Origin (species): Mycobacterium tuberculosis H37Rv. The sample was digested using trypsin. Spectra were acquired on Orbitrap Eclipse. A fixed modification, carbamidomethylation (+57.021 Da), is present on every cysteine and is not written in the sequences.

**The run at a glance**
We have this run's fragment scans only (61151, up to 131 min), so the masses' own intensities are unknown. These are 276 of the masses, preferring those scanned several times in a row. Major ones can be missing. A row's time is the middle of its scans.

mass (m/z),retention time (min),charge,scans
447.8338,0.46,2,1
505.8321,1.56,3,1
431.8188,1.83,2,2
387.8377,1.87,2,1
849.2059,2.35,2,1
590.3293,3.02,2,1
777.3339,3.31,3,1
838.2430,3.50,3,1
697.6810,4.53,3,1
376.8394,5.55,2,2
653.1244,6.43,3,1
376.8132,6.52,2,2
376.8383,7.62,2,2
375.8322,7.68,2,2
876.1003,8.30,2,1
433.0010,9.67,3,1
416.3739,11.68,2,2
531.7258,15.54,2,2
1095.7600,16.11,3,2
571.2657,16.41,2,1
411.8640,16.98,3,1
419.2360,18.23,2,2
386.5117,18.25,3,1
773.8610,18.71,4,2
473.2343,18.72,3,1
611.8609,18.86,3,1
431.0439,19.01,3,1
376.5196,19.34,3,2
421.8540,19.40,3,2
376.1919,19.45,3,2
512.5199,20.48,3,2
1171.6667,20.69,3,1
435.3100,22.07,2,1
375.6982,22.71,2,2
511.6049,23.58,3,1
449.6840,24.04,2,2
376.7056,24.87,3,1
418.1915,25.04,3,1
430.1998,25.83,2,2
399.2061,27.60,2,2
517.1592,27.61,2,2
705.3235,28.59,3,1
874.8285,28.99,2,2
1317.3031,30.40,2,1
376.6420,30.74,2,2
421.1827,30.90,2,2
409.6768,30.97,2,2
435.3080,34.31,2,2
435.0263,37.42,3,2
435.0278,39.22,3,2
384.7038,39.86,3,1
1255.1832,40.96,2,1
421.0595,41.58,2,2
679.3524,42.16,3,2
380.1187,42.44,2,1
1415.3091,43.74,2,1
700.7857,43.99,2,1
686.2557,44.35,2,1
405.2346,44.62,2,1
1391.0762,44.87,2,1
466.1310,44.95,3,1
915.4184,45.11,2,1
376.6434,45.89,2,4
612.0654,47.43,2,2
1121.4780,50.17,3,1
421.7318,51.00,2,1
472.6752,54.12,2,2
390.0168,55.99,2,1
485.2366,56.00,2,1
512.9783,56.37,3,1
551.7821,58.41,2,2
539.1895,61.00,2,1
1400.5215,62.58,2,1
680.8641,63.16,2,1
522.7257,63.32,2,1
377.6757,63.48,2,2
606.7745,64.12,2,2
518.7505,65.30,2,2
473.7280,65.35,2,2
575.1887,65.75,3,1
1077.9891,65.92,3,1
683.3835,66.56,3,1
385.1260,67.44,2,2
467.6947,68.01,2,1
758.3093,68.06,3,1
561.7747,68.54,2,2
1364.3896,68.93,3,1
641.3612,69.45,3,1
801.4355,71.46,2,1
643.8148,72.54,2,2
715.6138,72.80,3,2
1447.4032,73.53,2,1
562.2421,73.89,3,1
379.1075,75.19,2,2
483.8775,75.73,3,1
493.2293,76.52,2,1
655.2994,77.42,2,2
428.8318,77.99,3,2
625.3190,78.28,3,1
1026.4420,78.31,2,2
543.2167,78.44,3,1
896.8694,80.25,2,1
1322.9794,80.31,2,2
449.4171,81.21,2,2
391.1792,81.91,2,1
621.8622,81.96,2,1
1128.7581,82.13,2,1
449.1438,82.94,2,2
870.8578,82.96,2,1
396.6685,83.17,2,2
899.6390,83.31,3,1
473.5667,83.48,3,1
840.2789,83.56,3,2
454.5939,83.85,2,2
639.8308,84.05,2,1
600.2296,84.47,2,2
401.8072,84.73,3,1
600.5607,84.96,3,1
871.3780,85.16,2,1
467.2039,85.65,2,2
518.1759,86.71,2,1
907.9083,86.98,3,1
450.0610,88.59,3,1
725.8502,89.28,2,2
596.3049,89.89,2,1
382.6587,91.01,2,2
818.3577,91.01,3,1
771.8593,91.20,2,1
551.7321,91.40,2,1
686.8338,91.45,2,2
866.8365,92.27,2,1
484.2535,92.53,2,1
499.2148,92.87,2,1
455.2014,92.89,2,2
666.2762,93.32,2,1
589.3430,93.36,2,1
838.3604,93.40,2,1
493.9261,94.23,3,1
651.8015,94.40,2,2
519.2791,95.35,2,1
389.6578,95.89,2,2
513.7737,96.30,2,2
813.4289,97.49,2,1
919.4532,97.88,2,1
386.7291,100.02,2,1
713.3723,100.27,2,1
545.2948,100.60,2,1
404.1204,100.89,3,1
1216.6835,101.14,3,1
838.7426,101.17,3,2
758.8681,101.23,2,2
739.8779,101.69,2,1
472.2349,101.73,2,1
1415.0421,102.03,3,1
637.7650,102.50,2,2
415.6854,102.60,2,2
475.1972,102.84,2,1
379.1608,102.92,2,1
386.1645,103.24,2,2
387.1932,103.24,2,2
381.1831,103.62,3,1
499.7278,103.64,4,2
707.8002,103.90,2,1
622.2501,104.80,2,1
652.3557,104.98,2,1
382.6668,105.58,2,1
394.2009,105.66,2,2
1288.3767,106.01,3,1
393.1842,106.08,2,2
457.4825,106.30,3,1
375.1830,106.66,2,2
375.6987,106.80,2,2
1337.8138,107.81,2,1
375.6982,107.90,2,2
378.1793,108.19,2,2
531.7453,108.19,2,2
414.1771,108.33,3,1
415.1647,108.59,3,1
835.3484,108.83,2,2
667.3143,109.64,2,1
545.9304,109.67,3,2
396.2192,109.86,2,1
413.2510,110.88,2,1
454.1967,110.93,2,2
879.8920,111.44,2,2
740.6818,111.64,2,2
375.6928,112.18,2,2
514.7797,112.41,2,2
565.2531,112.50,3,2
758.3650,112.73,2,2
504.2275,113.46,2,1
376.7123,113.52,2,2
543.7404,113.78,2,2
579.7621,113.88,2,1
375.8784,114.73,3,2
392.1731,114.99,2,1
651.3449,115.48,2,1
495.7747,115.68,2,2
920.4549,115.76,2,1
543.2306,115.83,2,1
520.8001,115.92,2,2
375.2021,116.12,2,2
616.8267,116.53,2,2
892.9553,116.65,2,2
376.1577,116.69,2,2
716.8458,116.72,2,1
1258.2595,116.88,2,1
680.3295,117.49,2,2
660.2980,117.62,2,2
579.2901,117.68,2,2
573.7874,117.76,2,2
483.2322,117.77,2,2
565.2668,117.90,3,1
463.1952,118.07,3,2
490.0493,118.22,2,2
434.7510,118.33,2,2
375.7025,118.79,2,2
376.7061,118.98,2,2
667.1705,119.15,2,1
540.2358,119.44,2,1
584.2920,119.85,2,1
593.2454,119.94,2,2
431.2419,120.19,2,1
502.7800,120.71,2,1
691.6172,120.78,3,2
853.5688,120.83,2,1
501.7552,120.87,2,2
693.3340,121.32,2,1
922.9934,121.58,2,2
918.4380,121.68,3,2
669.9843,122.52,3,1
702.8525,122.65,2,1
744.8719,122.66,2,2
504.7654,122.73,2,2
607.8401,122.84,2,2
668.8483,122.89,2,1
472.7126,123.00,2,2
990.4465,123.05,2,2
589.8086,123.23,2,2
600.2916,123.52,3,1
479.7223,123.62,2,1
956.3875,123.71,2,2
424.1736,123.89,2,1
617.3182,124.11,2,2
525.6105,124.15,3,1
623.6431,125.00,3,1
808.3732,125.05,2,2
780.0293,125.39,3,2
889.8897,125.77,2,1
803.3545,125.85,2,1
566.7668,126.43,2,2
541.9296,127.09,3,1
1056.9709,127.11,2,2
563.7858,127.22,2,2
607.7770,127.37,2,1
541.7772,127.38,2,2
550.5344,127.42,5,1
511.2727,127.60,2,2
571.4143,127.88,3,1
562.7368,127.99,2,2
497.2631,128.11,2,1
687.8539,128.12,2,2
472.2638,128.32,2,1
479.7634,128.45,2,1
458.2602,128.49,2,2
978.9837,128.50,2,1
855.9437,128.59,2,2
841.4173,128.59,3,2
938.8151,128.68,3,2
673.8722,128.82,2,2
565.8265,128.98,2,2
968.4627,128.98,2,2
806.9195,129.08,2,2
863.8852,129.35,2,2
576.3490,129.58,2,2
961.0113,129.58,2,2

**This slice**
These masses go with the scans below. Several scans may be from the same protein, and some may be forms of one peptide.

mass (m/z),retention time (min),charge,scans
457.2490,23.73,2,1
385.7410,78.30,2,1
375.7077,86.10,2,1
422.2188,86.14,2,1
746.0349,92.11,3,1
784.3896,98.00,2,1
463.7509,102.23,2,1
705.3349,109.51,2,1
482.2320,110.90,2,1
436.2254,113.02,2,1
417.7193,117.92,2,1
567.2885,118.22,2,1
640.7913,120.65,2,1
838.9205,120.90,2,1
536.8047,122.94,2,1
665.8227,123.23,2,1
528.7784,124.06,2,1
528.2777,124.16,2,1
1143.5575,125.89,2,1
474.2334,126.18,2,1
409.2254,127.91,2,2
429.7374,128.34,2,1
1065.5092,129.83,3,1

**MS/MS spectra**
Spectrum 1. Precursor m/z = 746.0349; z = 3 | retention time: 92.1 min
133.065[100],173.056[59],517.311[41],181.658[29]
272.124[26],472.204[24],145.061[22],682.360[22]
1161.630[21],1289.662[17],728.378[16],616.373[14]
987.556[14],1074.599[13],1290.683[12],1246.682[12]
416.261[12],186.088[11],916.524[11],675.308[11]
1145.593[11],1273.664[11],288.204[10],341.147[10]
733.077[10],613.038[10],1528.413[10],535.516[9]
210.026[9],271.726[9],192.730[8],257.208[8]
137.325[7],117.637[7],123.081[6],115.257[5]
Hits:
* WAEKMNGEAGSYLEGQPVIR as its M+1 isotope (prob. 0.60)
* none of these (prob. 0.40)
From: Mycobactin import ATP-binding/permease protein IrtA (irtA, P9WQJ9), if the peptide is right
Fragment assignments:
y2: 288.20
y9: 1074.60
y10: 1161.63
y12: 1289.66

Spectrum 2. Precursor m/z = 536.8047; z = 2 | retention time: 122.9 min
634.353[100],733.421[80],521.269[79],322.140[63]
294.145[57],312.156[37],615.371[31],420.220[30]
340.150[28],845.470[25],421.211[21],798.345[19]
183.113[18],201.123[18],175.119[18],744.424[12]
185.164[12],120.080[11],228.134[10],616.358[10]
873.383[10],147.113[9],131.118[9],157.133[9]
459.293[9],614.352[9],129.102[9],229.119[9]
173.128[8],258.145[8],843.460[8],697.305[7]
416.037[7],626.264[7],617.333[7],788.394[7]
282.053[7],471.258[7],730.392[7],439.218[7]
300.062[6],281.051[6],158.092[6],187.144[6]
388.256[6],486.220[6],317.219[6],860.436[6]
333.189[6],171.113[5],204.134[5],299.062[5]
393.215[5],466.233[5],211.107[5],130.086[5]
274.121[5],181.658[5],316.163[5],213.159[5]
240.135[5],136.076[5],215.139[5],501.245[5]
Hits:
* LNTEGVAAAVK (prob. 0.99)
From: PGL/p-HBAD biosynthesis glycosyltransferase Rv2958c (Rv2958c, P9WFR1)
Fragment assignments:
y1-H2O: 129.10
y1-NH3: 130.09
y1: 147.11
b2-NH3: 211.11
b2: 228.13
b3-NH3: 312.16
y3: 317.22
y4: 388.26
y5: 459.29
y10-H2O^2+: 471.26
y8: 744.42
y9: 845.47

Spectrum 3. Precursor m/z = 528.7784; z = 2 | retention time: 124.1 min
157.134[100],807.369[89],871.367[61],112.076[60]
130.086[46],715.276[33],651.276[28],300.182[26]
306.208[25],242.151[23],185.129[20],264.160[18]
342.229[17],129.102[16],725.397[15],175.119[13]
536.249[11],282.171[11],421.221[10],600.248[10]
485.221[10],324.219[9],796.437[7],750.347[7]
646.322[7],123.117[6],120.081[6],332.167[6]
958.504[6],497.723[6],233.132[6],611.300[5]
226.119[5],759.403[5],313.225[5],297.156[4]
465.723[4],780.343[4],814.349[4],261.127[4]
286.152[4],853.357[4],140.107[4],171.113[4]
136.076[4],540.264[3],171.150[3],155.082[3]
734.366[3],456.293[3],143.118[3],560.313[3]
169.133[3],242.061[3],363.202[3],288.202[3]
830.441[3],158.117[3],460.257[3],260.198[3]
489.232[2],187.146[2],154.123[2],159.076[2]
Hits:
* M[Oxidation]IAPGDIAPR (prob. 0.65)
* PGAALGEAVDR as its M+1 isotope (prob. 0.05)
* none of these (prob. 0.30)
The evidence is split between these peptides.
From: Toxin Rv0299 (Rv0299, O07226), if the peptide is right
Fragment assignments (best match):
y1: 175.12
a2: 233.13
b2: 261.13
b3: 332.17
y7^2+: 363.20
y4: 456.29
y7: 725.40
y8: 796.44
Probably mixed in: AIGVDDYM[Oxidation]R (2+), giving b2 185.13, b3 242.15, y3 485.22, y4 600.25, y5 715.28, y7 871.37

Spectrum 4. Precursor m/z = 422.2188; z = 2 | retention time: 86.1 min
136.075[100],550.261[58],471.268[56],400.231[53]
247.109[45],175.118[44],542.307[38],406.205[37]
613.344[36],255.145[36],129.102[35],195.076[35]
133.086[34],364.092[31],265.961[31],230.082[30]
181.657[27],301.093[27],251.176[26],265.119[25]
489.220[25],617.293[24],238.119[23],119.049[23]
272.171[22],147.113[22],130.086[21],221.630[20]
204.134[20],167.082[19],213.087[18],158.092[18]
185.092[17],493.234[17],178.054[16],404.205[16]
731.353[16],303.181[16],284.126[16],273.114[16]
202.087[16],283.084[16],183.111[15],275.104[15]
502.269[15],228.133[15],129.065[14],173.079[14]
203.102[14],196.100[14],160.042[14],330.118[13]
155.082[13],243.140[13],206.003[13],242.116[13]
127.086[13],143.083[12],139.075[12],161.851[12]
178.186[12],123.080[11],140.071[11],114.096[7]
Hits:
* ETAAAGAPR (prob. 0.99)
From: Mycocyclosin synthase (cyp121, P9WPP7)
Fragment assignments:
y1-NH3: 158.09
y1: 175.12
a2: 203.10
b2-H2O: 213.09
y2-NH3: 255.15
y2: 272.17
b3-H2O: 284.13
y4: 400.23
y5: 471.27
y6: 542.31
y7: 613.34

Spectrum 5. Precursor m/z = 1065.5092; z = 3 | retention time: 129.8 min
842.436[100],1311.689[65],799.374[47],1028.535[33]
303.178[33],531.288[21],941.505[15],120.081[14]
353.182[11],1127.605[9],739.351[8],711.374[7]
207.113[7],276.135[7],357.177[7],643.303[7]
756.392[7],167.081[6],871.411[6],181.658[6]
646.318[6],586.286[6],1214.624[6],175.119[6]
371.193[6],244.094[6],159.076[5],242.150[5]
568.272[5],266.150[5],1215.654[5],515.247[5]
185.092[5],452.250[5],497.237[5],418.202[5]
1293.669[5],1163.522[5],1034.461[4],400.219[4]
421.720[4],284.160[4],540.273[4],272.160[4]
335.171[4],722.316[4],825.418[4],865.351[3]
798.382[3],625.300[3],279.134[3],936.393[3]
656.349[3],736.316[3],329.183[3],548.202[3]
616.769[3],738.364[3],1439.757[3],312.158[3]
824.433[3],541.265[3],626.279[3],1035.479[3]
Hits:
* SALQDAGIDYESAEASFQPSVSVPVDLDGAR (prob. 0.99)
From: Probable transcriptional regulatory protein Rv2603c (Rv2603c, P9WGA5)
Fragment assignments:
immonium F: 120.08
b2: 159.08
PS-H2O internal: 167.08
y1: 175.12
PS internal: 185.09
LQ internal: 242.15
QD internal: 244.09
y5^2+: 266.15
b3: 272.16
FQ internal: 276.14
PSV internal: 284.16
y3: 303.18
PVD internal: 312.16
LQD internal: 357.18
PSVS internal: 371.19
b4: 400.22
y4: 418.20
y8^2+: 421.72
b5-H2O: 497.24
b5: 515.25
y5: 531.29
b6-H2O: 568.27
b6: 586.29
b7-H2O: 625.30
b7-NH3: 626.28
b7: 643.30
y6: 646.32
y13^2+: 656.35
y14-H2O^2+: 711.37
b8: 756.39
y8-H2O: 824.43
y8-NH3: 825.42
y8: 842.44
b9: 871.41
y9: 941.51
y10: 1028.54
y11: 1127.61
b11: 1163.52
y13-H2O: 1293.67
y13: 1311.69
y14: 1439.76

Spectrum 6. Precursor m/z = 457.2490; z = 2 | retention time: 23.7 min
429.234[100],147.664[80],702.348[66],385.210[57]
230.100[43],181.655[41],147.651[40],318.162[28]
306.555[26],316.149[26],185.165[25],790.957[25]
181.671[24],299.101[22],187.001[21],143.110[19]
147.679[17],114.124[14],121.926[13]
Hits: unidentified

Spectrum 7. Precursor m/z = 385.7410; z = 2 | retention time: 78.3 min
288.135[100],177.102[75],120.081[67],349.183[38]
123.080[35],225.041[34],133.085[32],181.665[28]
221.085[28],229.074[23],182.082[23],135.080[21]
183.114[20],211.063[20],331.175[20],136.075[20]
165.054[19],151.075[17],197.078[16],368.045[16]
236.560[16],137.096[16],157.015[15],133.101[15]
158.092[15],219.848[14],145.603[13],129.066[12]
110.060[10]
Hits: no reliable match

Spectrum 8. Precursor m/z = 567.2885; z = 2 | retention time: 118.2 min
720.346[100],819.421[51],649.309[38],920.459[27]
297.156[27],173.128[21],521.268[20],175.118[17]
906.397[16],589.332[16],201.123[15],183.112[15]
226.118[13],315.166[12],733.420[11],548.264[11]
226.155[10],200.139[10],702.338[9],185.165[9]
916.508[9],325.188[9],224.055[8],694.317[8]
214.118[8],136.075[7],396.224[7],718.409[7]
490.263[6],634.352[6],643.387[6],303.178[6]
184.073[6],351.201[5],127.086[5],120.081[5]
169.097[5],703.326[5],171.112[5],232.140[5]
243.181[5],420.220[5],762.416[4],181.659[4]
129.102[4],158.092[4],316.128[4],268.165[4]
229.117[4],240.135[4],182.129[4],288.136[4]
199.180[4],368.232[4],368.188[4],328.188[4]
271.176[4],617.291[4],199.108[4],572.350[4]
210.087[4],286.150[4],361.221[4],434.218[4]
Hits:
* GGVTVATNMAGR (prob. 0.99)
From: Protein translocase subunit SecA 1 (secA1, P9WGP5)
Fragment assignments:
y1-NH3: 158.09
VA internal: 171.11
VT-CO internal: 173.13
y1: 175.12
VT-H2O internal: 183.11
VT internal: 201.12
b3: 214.12
y2: 232.14
y3-NH3: 286.15
b4-H2O: 297.16
y3: 303.18
b4: 315.17
b5-H2O: 396.22
y4: 434.22
y5: 548.26
y6: 649.31
y7-H2O: 702.34
y7-NH3: 703.33
y7: 720.35
y8: 819.42
y9: 920.46

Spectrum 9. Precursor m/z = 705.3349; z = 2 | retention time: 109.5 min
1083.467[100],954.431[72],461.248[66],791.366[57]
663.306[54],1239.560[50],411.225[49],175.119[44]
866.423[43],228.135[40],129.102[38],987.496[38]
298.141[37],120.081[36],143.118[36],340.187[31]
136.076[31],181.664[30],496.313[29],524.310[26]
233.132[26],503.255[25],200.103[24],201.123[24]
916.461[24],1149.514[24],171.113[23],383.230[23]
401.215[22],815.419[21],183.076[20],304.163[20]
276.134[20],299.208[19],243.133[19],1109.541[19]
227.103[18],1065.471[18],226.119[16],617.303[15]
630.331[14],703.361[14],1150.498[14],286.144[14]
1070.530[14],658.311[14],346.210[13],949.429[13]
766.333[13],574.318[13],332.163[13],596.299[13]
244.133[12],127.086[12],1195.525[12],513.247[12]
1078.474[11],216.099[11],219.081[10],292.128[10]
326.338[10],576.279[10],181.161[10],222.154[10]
Hits:
* AVGVEYQSDGQTR (prob. 0.99)
From: Uncharacterized GMC-type oxidoreductase Rv1279 (Rv1279, P9WMV5)
Fragment assignments:
immonium Y: 136.08
a2: 143.12
b2: 171.11
y1: 175.12
b3: 228.14
y4: 461.25
y5: 576.28
y6: 663.31
y7: 791.37
b9: 949.43
y8: 954.43
y9-H2O: 1065.47
y9: 1083.47
y11: 1239.56

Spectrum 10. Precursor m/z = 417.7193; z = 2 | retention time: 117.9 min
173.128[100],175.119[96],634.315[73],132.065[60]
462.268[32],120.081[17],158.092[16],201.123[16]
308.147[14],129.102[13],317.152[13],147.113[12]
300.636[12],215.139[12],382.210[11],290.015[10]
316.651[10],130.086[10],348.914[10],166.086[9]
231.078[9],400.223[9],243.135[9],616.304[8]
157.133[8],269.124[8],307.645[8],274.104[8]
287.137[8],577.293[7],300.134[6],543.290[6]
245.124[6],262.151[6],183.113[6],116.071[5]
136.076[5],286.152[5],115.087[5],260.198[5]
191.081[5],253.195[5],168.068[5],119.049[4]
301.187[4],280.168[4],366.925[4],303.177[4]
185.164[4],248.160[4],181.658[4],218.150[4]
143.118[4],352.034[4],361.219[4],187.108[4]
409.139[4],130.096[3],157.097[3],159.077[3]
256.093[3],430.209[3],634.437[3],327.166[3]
Hits:
* SLGDTVSR (prob. 0.99)
From: Beta-lactamase (blaC, P9WKD3)
Fragment assignments:
y1-NH3: 158.09
a2: 173.13
y1: 175.12
b2-H2O: 183.11
VS internal: 187.11
b2: 201.12
y2-NH3: 245.12
GDT-H2O internal: 256.09
y2: 262.15
GDT internal: 274.10
y3: 361.22
y4: 462.27
y5: 577.29
y6-H2O: 616.30
y6: 634.32

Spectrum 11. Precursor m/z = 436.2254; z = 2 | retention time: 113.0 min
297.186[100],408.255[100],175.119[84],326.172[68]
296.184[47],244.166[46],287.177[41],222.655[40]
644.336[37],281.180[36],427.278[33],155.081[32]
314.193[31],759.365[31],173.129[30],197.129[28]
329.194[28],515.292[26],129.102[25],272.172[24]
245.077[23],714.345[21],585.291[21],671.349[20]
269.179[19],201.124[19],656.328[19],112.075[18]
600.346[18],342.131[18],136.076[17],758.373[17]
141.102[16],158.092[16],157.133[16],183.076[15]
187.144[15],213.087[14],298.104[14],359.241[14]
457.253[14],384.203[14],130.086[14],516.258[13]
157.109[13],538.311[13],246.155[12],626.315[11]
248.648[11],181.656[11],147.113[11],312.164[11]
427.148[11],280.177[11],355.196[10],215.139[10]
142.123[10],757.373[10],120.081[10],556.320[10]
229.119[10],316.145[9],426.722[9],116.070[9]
Hits: no confident match

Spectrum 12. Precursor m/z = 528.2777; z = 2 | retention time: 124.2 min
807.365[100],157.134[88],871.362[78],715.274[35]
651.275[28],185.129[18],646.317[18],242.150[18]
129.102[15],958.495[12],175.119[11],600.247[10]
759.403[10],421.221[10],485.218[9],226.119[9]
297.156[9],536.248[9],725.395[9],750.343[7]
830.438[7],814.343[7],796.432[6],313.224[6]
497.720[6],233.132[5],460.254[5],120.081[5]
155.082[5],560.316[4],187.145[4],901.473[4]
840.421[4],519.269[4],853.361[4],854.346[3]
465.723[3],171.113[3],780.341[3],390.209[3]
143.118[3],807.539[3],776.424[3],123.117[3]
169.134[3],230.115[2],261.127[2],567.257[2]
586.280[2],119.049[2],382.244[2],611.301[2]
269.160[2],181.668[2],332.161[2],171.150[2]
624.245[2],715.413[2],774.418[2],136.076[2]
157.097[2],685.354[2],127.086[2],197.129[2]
Hits:
* PGAALGEAVDR (prob. 0.90)
From: Salicylate synthase (mbtI, P9WFX1)
Fragment assignments:
a2: 127.09
b2: 155.08
y1: 175.12
b3: 226.12
a4: 269.16
b4: 297.16
y4: 460.25
parent-H2O^2+: 519.27
y6: 646.32
y7: 759.40
y8: 830.44
y9: 901.47
y10: 958.50

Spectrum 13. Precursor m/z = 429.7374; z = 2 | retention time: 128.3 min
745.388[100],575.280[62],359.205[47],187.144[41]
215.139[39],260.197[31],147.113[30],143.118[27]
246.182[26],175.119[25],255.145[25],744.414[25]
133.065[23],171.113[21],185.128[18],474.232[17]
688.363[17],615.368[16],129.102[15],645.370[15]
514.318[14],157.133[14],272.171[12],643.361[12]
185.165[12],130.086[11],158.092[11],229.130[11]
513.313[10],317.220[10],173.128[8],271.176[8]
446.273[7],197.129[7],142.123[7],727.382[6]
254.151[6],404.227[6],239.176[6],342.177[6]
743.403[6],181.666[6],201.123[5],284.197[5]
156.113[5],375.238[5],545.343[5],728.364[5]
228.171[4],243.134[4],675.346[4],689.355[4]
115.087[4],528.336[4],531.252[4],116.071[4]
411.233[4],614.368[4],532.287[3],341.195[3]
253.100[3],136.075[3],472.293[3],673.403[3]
Hits:
* IGITDSPR (prob. 0.99)
From: Conserved protein TB9.4 (TB9.4, Q6MWZ8)
Fragment assignments:
a2: 143.12
y1-NH3: 158.09
b2: 171.11
y1: 175.12
IT-CO internal: 187.14
IT-H2O internal: 197.13
IT internal: 215.14
y2-NH3: 255.15
y2: 272.17
b3: 284.20
y3-H2O: 341.20
y3-NH3: 342.18
y3: 359.21
y4: 474.23
y5: 575.28
y6: 688.36
y7-H2O: 727.38
y7-NH3: 728.36
y7: 745.39

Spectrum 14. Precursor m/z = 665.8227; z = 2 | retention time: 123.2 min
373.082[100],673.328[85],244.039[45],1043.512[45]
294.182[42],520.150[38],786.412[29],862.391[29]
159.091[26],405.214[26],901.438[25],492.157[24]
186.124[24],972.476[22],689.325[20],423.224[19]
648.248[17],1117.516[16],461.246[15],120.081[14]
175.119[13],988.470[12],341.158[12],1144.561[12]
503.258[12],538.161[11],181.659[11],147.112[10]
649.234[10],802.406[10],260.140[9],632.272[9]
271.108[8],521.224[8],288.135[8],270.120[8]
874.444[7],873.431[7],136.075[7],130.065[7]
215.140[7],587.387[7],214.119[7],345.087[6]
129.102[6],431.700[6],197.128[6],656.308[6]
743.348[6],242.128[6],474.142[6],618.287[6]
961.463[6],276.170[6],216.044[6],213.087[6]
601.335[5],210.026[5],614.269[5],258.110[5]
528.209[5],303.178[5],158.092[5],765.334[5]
Hits:
* WTAADIPDQTGR (prob. 0.99)
From: Probable oxidoreductase (Rv0068, O53613)
Fragment assignments:
y1-NH3: 158.09
immonium W: 159.09
y1: 175.12
AAD internal: 258.11
a2: 260.14
b2: 288.14
b3-H2O: 341.16
y4: 461.25
y6: 673.33
y7: 786.41
y8: 901.44
y9: 972.48
y10: 1043.51
y11: 1144.56

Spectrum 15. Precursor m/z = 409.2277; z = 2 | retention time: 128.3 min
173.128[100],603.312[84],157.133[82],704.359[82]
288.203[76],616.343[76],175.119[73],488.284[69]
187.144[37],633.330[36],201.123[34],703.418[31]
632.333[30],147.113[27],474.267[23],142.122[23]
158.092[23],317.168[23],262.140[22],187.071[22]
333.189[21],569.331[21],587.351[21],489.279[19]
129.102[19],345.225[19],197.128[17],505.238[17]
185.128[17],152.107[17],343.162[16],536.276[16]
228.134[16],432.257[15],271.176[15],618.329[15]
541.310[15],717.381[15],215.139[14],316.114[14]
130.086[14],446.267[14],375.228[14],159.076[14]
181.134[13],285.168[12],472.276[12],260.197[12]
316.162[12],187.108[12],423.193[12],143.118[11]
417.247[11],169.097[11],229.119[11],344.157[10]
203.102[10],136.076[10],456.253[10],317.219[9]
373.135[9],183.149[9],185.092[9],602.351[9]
Hits:
* LAPLM[Oxidation]EK (prob. 0.90)
* LTDAELR (prob. 0.05)
The evidence is split between these peptides.
From: Protein translocase subunit SecA 1 (secA1, P9WGP5)
Fragment assignments (best match):
y1-H2O: 129.10
y1-NH3: 130.09
y1: 147.11
a2: 157.13
b2: 185.13
y5-CH4SO^2+: 285.17
y5^2+: 317.17
y3: 423.19
y4-CH4SO: 472.28
y4: 536.28
y5-CH4SO: 569.33
y5: 633.33
y6: 704.36

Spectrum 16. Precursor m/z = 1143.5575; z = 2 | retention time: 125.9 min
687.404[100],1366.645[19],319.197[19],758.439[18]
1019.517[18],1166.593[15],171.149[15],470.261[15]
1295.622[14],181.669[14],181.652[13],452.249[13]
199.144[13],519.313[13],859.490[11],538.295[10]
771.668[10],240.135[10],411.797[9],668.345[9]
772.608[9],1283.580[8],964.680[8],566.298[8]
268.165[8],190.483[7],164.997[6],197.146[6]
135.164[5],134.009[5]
Hits:
* VVSASANGAYAEFCTAPASLTAK (prob. 0.90)
From: Probable quinone reductase Qor (NADPH:quinone reductase) (Zeta-crystallin homolog protein) (qor, O53146)
Fragment assignments:
a2: 171.15
b2: 199.14
APA internal: 240.14
b3-H2O: 268.17
y3: 319.20
PASLT internal: 470.26
y5: 519.31
y7: 687.40
y8: 758.44
y9: 859.49
y10: 1019.52
y11: 1166.59
y12: 1295.62

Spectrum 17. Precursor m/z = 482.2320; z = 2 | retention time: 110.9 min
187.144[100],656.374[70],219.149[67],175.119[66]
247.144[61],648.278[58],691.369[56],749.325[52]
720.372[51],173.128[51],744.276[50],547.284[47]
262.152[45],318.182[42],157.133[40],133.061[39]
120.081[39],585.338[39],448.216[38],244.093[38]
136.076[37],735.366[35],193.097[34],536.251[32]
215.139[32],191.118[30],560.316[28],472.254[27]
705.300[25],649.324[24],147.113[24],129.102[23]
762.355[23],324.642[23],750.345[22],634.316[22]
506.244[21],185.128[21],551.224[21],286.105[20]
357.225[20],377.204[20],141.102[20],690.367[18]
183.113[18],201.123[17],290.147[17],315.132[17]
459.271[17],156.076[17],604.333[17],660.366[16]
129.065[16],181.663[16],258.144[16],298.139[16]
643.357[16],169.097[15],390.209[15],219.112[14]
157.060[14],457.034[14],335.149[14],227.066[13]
Hits:
* DQALDM[Oxidation]VR (prob. 0.75)
* TITPSECR (prob. 0.10)
* none of these (prob. 0.15)
The evidence is split between these peptides.
From: Protein translocase subunit SecA 1 (secA1, P9WGP5), if the peptide is right
Fragment assignments (best match):
y1: 175.12
b2-NH3: 227.07
b2: 244.09
b3: 315.13
y3-CH4SO: 357.23
y4-CH4SO: 472.25
y4: 536.25
y5-CH4SO: 585.34
y6-CH4SO: 656.37
y6: 720.37

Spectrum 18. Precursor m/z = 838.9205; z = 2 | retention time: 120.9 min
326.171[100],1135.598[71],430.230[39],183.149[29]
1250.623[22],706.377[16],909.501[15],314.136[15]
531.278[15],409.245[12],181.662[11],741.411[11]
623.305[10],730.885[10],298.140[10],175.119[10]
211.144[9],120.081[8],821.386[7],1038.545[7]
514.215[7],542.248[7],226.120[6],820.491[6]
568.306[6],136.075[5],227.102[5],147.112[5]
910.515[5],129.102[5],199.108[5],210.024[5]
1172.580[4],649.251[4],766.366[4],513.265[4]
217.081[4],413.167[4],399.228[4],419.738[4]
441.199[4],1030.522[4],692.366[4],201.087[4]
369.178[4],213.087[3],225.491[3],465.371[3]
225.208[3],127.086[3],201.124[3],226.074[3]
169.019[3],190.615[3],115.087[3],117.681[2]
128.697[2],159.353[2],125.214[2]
Hits:
* TDPIDPEAPPITPGEK (prob. 0.99)
From: Conserved protein (Rv3438, I6X7B3)
Fragment assignments:
y1-H2O: 129.10
y1: 147.11
PI-CO internal: 183.15
TP internal: 199.11
EA internal: 201.09
PI internal: 211.14
DP internal: 213.09
b2: 217.08
PE internal: 227.10
PEA internal: 298.14
b3: 314.14
DPI internal: 326.17
PPIT internal: 409.25
DPEA internal: 413.17
y8^2+: 419.74
y4: 430.23
DPID internal: 441.20
y5-H2O: 513.27
y5: 531.28
b5: 542.25
y11^2+: 568.31
PIDPEA internal: 623.31
y14^2+: 730.89
y7: 741.41
y9: 909.50
y10: 1038.55
y11: 1135.60
y12: 1250.62

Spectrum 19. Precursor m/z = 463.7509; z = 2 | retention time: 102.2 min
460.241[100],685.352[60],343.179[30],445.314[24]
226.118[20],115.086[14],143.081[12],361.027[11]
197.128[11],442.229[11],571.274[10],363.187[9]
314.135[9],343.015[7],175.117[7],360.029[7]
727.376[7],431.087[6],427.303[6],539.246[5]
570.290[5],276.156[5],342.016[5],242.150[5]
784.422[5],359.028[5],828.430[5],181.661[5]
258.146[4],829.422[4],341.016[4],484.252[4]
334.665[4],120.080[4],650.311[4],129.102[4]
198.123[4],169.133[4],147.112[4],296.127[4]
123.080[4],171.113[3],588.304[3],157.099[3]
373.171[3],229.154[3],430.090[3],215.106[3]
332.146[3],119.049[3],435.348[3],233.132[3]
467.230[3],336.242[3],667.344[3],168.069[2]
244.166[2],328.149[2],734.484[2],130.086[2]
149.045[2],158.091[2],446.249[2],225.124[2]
Hits:
* AAVPQPSEK (prob. 0.99)
From: Uncharacterized protein Rv0250c (Rv0250c, O53672)
Fragment assignments:
a2: 115.09
y1-H2O: 129.10
y1-NH3: 130.09
b2: 143.08
y1: 147.11
VP-CO internal: 169.13
AV internal: 171.11
VP internal: 197.13
PQ-CO internal: 198.12
PQ internal: 226.12
b3: 242.15
y2-H2O: 258.15
y2: 276.16
PSE-H2O internal: 296.13
PSE internal: 314.14
y6-NH3^2+: 334.67
y6^2+: 343.18
y3: 363.19
y4-H2O: 442.23
y4: 460.24
PQPSE internal: 539.25
y5-H2O: 570.29
y5-NH3: 571.27
y5: 588.30
y6-H2O: 667.34
y6: 685.35
y7: 784.42

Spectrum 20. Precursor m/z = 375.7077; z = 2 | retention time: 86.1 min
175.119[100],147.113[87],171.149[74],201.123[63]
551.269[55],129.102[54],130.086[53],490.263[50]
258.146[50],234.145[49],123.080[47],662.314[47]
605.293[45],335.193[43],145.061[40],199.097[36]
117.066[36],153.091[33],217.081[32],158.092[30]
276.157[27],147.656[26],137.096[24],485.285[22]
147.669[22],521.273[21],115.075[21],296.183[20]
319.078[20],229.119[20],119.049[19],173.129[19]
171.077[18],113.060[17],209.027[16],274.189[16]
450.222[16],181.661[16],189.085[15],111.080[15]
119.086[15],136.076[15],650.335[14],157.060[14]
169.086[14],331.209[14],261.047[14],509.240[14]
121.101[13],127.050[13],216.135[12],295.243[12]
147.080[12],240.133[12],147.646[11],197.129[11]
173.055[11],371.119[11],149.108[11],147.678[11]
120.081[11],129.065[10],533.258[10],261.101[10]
Hits:
* VVTDTSK as its M+1 isotope (prob. 0.99)
From: 3-hydroxyisobutyryl-CoA hydrolase (echA9, O53419)
Fragment assignments:
y1-H2O: 129.10
y1-NH3: 130.09
y1: 147.11
a2: 171.15
y2-H2O: 216.14
y2: 234.15
y3: 335.19
y4: 450.22
y5-H2O: 533.26
y5: 551.27
y6: 650.34

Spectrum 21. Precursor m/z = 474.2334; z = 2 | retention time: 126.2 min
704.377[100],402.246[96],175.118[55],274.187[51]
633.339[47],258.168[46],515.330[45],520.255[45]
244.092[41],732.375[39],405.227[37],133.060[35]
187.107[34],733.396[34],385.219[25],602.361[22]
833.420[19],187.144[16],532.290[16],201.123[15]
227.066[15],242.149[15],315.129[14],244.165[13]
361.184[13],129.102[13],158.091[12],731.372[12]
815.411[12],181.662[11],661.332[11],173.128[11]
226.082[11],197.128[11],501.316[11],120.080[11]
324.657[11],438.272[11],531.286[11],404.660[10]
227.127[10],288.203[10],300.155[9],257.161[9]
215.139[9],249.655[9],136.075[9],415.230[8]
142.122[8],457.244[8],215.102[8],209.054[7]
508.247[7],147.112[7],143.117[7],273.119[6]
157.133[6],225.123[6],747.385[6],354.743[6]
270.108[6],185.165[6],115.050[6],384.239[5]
Hits:
* DQALDMVR (prob. 0.99)
From: Protein translocase subunit SecA 1 (secA1, P9WGP5)
Fragment assignments:
y1-NH3: 158.09
y1: 175.12
b2-H2O: 226.08
b2-NH3: 227.07
b2: 244.09
y2-NH3: 257.16
y2: 274.19
ALD internal: 300.16
b3: 315.13
y3: 405.23
y4: 520.26
y5: 633.34
y6: 704.38
y7-NH3: 815.41

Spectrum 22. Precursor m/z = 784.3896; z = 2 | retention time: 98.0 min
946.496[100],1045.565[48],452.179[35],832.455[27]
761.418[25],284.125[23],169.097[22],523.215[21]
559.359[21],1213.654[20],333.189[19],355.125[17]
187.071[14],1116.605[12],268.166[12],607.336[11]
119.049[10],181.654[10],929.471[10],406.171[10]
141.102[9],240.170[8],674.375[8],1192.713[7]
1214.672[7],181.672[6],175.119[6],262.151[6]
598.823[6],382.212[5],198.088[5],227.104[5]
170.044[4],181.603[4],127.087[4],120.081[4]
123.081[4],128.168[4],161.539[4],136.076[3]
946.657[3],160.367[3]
Hits:
* [Gln->pyro-Glu]-QGGEPAVNASDLIASR (prob. 0.99)
From: 3-hydroxyisobutyryl-CoA hydrolase (echA9, O53419)
Fragment assignments:
PA-CO internal: 141.10
PA internal: 169.10
y1: 175.12
GE internal: 187.07
a3: 198.09
EP internal: 227.10
y2: 262.15
PAV internal: 268.17
GEP internal: 284.13
y3: 333.19
b4: 355.13
PAVN internal: 382.21
b5: 452.18
b6: 523.22
y5: 559.36
y12-NH3^2+: 598.82
y12^2+: 607.34
y7: 761.42
y8: 832.46
y9-NH3: 929.47
y9: 946.50
y10: 1045.57
y11: 1116.61
y12: 1213.65

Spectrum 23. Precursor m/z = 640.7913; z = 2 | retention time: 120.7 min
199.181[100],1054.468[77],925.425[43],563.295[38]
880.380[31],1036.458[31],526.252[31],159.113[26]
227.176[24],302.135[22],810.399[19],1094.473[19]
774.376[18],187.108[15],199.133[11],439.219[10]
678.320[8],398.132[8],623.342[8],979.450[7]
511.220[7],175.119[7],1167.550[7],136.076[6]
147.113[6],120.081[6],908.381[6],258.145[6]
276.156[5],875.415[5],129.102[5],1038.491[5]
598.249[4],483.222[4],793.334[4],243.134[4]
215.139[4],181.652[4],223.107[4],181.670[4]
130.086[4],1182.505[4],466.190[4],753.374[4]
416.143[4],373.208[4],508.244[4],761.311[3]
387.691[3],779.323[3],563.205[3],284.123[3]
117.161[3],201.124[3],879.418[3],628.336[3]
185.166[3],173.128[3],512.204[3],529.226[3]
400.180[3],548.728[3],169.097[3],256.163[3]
Hits:
* SVDVSDDPSGFR (prob. 0.99)
From: Salicylate synthase (mbtI, P9WFX1)
Fragment assignments:
immonium F: 120.08
a2: 159.11
b2-H2O: 169.10
y1: 175.12
b2: 187.11
b3-H2O: 284.12
b3: 302.14
y5: 563.30
y6: 678.32
y8: 880.38
y9: 979.45
y10: 1094.47

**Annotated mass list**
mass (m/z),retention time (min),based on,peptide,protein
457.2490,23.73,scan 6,not assigned,-
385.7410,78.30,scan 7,not assigned,-
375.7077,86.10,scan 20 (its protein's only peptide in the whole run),VVTDTSK as its M+1 isotope,echA9 (rests on one peptide)
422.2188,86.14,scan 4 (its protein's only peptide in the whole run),ETAAAGAPR,cyp121 (rests on one peptide)
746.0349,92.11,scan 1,WAEKMNGEAGSYLEGQPVIR as its M+1 isotope (uncertain),"irtA, if the peptide is right"
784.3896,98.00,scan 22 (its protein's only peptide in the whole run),[Gln->pyro-Glu]-QGGEPAVNASDLIASR,echA9 (rests on one peptide)
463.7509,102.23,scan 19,AAVPQPSEK,Rv0250c
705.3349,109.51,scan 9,AVGVEYQSDGQTR,Rv1279
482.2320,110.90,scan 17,DQALDM[Oxidation]VR (uncertain),"secA1, if the peptide is right"
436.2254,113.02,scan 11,not assigned,-
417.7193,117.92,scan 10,SLGDTVSR,blaC
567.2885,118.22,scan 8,GGVTVATNMAGR,secA1
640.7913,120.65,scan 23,SVDVSDDPSGFR,mbtI
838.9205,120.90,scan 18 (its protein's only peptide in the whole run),TDPIDPEAPPITPGEK,Conserved protein (I6X7B3) (rests on one peptide)
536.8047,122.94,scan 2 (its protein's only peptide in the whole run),LNTEGVAAAVK,Rv2958c (rests on one peptide)
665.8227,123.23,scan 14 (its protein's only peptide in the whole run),WTAADIPDQTGR,Probable oxidoreductase (O53613) (rests on one peptide)
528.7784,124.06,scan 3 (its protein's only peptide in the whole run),M[Oxidation]IAPGDIAPR (uncertain),"Rv0299, if the peptide is right (rests on one peptide)"
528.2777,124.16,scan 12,PGAALGEAVDR,mbtI
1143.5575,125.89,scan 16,VVSASANGAYAEFCTAPASLTAK,qor
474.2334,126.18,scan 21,DQALDMVR,secA1
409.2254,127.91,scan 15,LAPLM[Oxidation]EK,secA1
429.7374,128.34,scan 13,IGITDSPR,TB9.4
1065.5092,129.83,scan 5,SALQDAGIDYESAEASFQPSVSVPVDLDGAR,Rv2603c

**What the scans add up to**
- Scans 8, 15 and 21: 3 peptides of Protein translocase subunit SecA 1 (secA1, P9WGP5). These scans cover residues 241-247, 479-490 and 670-677 of its 949 residues. Scan 17 may belong here too.
- Scans 12 and 23: 2 peptides of Salicylate synthase (mbtI, P9WFX1). These scans cover residues 88-98 and 177-188 of its 450 residues.
- Scans 20 and 22: 2 peptides of 3-hydroxyisobutyryl-CoA hydrolase (echA9, O53419). These scans cover residues 128-134 and 246-261 of its 345 residues.